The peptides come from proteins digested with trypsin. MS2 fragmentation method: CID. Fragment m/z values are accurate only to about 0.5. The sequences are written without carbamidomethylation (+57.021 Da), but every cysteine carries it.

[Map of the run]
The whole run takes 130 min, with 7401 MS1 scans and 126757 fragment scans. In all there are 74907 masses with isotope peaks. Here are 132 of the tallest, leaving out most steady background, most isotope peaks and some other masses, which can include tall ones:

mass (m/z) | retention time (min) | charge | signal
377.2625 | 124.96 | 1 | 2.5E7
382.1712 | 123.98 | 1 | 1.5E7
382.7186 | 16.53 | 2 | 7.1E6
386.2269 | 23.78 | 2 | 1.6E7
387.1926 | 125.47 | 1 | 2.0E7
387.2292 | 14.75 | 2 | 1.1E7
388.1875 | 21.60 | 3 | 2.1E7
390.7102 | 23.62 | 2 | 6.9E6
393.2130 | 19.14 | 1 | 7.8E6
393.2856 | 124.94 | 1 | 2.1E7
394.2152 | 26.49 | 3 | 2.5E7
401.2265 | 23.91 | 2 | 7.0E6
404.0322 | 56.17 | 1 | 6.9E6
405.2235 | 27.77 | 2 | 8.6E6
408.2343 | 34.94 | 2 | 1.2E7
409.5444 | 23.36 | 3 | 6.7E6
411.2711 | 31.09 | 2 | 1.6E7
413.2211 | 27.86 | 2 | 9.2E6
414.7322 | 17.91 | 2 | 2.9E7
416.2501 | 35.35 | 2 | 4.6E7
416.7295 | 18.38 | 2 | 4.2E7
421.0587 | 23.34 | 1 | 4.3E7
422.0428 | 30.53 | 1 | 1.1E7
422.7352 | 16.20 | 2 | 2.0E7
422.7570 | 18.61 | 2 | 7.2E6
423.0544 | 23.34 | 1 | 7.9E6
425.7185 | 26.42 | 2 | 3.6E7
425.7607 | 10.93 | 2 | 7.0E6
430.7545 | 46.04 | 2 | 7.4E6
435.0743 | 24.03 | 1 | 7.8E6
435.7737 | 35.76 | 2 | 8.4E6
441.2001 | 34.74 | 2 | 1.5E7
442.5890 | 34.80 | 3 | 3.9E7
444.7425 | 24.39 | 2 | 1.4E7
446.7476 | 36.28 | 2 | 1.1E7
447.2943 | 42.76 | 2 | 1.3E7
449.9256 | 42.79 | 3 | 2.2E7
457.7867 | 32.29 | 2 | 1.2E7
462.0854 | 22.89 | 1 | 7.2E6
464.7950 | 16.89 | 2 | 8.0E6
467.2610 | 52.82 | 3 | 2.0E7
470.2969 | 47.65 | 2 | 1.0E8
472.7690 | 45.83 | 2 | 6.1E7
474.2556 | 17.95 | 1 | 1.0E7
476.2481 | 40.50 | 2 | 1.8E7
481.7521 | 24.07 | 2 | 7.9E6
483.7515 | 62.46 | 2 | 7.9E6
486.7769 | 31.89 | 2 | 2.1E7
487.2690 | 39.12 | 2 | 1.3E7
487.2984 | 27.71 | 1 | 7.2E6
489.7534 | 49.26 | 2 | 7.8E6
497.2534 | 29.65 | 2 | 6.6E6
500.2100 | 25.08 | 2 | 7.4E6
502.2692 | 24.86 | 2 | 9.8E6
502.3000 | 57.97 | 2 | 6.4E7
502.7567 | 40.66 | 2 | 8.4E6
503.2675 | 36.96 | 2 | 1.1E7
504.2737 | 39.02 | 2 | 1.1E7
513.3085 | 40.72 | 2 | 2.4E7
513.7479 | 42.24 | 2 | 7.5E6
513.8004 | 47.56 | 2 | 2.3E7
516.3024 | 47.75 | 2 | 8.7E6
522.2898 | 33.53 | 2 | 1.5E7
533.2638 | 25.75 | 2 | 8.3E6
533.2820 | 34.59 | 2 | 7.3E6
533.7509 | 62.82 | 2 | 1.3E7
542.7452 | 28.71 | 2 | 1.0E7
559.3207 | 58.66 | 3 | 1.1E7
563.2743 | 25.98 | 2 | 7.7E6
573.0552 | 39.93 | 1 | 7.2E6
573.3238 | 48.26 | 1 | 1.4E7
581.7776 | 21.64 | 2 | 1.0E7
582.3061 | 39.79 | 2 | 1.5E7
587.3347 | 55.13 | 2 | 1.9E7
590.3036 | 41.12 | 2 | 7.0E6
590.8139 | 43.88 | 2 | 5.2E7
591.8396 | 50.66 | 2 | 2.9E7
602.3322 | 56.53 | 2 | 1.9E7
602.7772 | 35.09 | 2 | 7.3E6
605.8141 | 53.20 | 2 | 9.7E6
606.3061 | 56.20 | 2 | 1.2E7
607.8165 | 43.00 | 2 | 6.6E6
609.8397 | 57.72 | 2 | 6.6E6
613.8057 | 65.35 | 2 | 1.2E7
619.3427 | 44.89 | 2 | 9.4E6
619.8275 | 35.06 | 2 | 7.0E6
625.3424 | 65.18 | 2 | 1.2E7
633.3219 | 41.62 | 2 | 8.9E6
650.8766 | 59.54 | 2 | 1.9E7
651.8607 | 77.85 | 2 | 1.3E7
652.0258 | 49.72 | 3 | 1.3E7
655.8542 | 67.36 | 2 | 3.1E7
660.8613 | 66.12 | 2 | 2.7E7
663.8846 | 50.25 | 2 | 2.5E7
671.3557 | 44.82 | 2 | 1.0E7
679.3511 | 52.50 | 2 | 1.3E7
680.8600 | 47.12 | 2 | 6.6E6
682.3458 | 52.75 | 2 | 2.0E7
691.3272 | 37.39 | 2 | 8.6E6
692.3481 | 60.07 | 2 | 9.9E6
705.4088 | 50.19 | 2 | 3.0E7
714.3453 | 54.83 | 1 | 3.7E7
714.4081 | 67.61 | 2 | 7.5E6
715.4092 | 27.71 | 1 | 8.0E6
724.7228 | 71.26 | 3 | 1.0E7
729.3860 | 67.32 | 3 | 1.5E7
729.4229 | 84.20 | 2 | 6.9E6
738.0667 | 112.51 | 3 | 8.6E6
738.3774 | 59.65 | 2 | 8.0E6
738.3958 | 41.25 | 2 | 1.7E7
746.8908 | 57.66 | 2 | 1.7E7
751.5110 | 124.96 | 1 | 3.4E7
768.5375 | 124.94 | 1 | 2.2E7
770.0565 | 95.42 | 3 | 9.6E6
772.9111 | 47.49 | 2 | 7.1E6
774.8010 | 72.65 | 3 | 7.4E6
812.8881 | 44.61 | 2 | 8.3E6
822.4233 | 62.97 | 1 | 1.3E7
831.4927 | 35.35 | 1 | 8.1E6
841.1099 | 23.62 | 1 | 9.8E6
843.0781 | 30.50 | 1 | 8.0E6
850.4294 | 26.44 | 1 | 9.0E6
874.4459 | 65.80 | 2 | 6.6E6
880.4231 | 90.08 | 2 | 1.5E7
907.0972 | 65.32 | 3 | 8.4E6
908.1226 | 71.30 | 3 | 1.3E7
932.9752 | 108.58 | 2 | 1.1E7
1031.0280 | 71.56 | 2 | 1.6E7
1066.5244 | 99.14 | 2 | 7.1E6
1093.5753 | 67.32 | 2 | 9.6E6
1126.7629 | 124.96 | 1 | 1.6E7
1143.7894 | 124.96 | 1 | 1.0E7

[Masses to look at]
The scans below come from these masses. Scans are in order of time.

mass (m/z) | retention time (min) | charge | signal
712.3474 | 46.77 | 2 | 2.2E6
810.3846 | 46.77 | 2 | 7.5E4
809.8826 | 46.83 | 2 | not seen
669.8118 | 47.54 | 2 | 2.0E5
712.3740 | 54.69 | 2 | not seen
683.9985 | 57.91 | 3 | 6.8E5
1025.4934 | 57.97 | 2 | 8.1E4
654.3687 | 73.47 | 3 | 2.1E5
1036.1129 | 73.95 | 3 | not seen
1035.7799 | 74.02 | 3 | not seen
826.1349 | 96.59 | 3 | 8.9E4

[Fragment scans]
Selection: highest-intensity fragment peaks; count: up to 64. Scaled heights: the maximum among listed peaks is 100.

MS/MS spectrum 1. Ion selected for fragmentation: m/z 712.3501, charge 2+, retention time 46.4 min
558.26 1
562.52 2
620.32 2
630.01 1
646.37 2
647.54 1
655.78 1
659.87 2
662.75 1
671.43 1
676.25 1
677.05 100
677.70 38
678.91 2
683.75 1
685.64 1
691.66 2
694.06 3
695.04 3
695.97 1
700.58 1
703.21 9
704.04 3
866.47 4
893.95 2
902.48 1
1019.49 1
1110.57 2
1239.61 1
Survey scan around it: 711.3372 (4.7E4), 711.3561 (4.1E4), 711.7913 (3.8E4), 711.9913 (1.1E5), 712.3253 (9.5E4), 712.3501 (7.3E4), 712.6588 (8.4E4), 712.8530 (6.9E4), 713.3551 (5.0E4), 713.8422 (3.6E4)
Matched peaks:
677.05  y12++
866.47  y8+
Candidates, best first:
- ALEDEYGSAEIVK, probability 0.99

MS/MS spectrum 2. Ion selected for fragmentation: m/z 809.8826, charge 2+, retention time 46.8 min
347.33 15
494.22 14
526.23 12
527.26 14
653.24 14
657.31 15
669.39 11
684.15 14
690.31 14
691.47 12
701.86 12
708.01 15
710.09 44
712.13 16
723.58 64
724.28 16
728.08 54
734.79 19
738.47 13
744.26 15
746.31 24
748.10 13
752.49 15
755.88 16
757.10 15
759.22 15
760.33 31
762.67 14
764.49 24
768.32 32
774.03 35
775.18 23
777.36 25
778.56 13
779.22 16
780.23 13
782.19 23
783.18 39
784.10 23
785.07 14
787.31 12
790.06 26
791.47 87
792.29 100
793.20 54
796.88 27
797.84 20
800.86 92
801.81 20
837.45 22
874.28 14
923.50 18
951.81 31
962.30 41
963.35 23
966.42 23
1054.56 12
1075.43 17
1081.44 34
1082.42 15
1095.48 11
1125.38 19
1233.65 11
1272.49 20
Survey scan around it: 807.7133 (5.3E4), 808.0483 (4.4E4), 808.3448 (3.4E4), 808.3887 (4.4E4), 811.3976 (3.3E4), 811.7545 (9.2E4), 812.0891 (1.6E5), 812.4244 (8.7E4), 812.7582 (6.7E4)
Matched peaks:
347.33  y3+ or a4+
494.22  y4+
653.24  b6+
710.09  y13++
760.33  y14++
782.19  b7+
800.86  precursor-H2O++
837.45  y8+
966.42  y9+
1054.56  b10+
1081.44  y10+
1082.42  y10+ 13C
1125.38  b11+
1272.49  b12+
Candidates, best first:
- VTSSYDEGSQAFSLK, probability 0.99

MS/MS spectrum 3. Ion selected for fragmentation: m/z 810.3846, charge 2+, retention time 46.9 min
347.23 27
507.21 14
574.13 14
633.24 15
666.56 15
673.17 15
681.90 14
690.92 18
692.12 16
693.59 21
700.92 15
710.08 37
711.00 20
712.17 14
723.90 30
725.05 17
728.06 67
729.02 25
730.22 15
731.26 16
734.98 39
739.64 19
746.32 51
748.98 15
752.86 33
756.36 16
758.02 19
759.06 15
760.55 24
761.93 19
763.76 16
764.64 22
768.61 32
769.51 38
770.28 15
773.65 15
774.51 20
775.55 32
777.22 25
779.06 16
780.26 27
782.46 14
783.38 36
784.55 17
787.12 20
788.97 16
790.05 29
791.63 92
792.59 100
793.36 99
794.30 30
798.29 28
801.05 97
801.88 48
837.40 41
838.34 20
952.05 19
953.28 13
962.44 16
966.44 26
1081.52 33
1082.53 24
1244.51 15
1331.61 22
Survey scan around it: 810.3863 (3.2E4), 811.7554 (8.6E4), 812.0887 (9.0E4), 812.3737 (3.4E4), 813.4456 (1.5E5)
Matched peaks:
347.23  y3+
666.56  y12++
710.08  y13++
760.55  y14++
780.26  y7+
801.05  precursor-H2O++
837.40  y8+
838.34  y8+ 13C
966.44  y9+
1081.52  y10+
1082.53  y10+ 13C
1244.51  y11+
1331.61  y12+
Candidates, best first:
- VTSSYDEGSQAFSLK via the M+1 peak, probability 0.99

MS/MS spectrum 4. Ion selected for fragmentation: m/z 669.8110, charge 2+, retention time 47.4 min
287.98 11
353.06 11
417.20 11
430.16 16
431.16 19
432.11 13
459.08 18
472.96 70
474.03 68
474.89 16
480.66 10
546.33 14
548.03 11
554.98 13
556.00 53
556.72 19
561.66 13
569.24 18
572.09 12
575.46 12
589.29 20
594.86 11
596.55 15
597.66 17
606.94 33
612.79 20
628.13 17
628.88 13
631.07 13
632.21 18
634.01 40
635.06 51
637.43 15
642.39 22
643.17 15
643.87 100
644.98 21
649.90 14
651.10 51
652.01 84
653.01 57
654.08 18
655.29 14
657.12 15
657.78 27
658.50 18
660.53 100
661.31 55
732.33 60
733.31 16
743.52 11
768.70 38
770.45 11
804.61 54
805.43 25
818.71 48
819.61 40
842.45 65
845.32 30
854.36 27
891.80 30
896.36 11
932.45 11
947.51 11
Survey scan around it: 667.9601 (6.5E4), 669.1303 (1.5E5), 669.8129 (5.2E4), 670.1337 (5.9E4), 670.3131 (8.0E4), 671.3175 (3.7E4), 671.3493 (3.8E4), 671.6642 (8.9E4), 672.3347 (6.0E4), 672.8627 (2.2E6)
Matched peaks:
287.98  y2+
417.20  y3+
546.33  y4+
660.53  precursor-H2O++
732.33  y6+
733.31  y6+ 13C
845.32  y7+
932.45  y8+
Candidates, best first:
- GFDSSLGEEEIR, probability 0.99

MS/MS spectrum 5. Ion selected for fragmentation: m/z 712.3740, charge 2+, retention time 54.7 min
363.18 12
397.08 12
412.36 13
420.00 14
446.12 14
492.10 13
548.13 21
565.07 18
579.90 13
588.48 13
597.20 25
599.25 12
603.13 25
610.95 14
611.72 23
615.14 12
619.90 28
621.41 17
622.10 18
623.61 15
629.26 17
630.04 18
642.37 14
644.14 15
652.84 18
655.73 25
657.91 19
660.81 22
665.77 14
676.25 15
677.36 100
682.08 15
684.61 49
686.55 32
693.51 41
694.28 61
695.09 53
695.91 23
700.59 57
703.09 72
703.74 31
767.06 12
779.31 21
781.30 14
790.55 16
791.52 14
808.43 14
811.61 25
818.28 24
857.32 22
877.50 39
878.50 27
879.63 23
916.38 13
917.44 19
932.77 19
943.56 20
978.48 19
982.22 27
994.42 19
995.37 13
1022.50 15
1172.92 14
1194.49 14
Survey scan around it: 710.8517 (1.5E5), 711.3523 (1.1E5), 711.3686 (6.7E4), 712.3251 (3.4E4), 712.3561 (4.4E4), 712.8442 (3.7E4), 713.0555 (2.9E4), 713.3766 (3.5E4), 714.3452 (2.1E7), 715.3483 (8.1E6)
Matched peaks: no assignments
Candidates, best first: no confident match

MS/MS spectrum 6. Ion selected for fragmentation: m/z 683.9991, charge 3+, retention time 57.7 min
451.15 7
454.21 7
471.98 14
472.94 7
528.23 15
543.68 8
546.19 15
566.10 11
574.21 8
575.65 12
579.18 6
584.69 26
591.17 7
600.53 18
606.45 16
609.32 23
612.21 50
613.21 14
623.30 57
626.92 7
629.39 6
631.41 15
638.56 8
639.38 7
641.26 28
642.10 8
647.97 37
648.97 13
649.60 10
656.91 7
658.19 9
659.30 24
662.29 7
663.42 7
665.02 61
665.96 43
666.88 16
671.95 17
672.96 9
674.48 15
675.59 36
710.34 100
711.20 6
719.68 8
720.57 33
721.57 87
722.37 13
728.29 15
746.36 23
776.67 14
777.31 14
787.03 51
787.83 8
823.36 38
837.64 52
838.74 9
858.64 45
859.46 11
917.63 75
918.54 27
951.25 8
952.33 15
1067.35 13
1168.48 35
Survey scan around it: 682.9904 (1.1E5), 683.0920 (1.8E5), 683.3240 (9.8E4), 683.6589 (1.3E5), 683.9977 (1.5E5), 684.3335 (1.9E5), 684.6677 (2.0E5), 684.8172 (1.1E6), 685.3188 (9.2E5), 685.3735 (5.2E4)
Matched peaks:
543.68  y10++
579.18  b10-H2O++
591.17  b5-H2O+
600.53  y11++
609.32  b5+
612.21  y16+++
665.02  y12++
721.57  y13++
787.03  y14++
837.64  y15++
917.63  y16++
952.33  b17++
Candidates, best first:
- TDCTMLEINPLAETADKK, probability 0.90

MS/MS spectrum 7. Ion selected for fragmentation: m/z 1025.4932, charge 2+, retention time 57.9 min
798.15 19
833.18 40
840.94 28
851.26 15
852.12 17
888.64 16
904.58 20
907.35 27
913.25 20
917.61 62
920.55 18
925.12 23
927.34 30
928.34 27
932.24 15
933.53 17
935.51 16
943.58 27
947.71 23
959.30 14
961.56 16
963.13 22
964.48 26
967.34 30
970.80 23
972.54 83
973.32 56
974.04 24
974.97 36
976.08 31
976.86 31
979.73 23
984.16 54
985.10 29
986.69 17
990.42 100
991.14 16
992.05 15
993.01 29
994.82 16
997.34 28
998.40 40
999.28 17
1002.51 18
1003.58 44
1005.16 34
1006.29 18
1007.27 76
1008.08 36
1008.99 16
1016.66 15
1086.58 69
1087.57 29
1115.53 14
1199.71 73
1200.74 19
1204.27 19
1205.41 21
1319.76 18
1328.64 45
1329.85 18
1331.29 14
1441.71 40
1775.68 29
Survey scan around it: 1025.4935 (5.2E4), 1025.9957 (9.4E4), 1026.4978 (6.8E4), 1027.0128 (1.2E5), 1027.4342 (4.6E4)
Matched peaks:
851.26  b7+
917.61  y16++
964.48  b8+
972.54  y9+
974.97  y17++
1016.66  precursor-H2O++
1086.58  y10+
1087.57  y10+ 13C
1199.71  y11+
1200.74  y11+ 13C
1328.64  y12+
1441.71  y13+
1775.68  b16+
Candidates, best first:
- TDCTMLEINPLAETADKK, probability 0.90

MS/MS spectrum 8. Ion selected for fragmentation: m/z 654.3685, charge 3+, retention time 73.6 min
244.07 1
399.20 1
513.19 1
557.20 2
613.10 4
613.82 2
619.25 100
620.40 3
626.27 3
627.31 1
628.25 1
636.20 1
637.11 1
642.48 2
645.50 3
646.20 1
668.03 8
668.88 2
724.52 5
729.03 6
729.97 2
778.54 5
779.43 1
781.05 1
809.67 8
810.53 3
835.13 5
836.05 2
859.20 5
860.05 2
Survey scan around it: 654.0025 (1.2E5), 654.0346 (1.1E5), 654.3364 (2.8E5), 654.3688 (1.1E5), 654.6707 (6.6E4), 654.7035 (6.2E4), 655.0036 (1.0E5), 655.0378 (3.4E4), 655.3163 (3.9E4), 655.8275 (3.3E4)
Matched peaks:
619.25  y11++
626.27  b6+
627.31  b6+ 13C
668.03  y12++
724.52  y13++
809.67  y15++
859.20  y16++
Candidates, best first:
- DQVGLLPAPFHPVDTLIK via the M+1 peak, probability 0.90

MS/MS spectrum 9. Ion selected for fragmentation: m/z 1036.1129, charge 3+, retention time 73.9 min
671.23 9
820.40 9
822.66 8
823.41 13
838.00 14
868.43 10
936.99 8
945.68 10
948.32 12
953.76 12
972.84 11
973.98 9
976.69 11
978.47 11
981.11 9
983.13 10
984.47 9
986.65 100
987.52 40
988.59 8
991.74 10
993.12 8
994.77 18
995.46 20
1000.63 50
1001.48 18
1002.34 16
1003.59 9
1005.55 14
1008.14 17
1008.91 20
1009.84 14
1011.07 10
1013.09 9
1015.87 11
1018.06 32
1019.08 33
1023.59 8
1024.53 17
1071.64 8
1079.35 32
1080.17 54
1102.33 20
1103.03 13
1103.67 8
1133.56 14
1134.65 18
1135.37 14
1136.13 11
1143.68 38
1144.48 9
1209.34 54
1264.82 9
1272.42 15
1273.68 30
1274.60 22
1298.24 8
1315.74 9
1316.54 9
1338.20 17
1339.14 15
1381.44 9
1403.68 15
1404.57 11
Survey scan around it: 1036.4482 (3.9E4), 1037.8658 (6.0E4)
Matched peaks:
671.23  b6-H2O+
820.40  b7+
838.00  y15++
868.43  y8+
948.32  b8+
986.65  y18++
1079.35  y20++
1143.68  y21++
1209.34  y22++
1273.68  y23++
1298.24  b23++
1338.20  y24++
1403.68  y25++ or a13+
Candidates, best first:
- EGLMEEMQADPTVCVFGEDVGHYGGSYK via the M+1 peak, probability 0.90

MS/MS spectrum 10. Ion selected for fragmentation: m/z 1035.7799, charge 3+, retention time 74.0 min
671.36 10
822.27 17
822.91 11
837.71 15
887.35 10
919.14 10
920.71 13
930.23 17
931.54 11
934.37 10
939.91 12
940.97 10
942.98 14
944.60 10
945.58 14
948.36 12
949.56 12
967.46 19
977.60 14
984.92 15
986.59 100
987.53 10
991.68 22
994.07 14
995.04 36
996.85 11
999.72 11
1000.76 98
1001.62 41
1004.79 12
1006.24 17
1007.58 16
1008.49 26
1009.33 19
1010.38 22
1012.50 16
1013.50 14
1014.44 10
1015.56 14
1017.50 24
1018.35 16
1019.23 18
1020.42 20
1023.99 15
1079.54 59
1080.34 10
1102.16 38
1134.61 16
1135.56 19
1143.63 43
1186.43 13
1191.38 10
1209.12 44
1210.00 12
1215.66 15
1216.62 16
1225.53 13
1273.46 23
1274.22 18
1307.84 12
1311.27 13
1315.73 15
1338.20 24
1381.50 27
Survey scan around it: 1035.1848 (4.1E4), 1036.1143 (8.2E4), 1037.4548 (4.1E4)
Matched peaks:
887.35  y16++
948.36  b8+
967.46  y9+
986.59  y18++
1012.50  b18++
1079.54  y20++
1134.61  b10+ or y21-H2O++
1143.63  y21++
1209.12  y22++
1216.62  b22++
1273.46  y23++
1338.20  y24++
Candidates, best first:
- EGLMEEMQADPTVCVFGEDVGHYGGSYK, probability 0.90

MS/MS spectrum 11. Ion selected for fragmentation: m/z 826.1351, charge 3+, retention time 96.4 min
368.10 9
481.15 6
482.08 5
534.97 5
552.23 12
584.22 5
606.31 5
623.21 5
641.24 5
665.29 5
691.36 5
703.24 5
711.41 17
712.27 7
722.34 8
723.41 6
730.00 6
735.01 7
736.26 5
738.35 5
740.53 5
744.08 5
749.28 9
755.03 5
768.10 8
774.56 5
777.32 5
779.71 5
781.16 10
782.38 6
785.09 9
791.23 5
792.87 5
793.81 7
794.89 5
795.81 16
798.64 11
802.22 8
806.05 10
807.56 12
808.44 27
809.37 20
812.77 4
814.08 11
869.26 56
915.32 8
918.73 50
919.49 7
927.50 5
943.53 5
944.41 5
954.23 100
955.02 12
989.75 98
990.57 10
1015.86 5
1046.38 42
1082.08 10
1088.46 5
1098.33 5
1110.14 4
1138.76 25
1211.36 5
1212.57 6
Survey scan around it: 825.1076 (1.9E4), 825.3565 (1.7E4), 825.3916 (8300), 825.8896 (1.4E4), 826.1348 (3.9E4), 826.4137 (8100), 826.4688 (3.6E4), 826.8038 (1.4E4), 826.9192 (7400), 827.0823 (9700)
Matched peaks:
368.10  b5-H2O+
552.23  b7-H2O+
711.41  y13++
740.53  b9+
795.81  y15++
869.26  y16++
918.73  y17++
954.23  y18++
989.75  y19++
1046.38  y20++
1082.08  y21++
1110.14  y22++
1138.76  y23++
Candidates, best first:
- SLGGALAAVFPALLALHGETEILGR, probability 0.90

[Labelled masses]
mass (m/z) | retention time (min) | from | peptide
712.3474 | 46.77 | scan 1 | ALEDEYGSAEIVK
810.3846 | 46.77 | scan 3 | VTSSYDEGSQAFSLK via the M+1 peak
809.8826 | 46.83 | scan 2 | VTSSYDEGSQAFSLK
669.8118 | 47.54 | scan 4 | GFDSSLGEEEIR
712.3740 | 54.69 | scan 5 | unlabelled
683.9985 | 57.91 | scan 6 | TDCTMLEINPLAETADKK
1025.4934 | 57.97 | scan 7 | TDCTMLEINPLAETADKK
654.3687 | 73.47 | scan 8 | DQVGLLPAPFHPVDTLIK via the M+1 peak
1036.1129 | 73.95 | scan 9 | EGLMEEMQADPTVCVFGEDVGHYGGSYK via the M+1 peak
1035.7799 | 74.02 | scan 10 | EGLMEEMQADPTVCVFGEDVGHYGGSYK
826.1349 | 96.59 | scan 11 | SLGGALAAVFPALLALHGETEILGR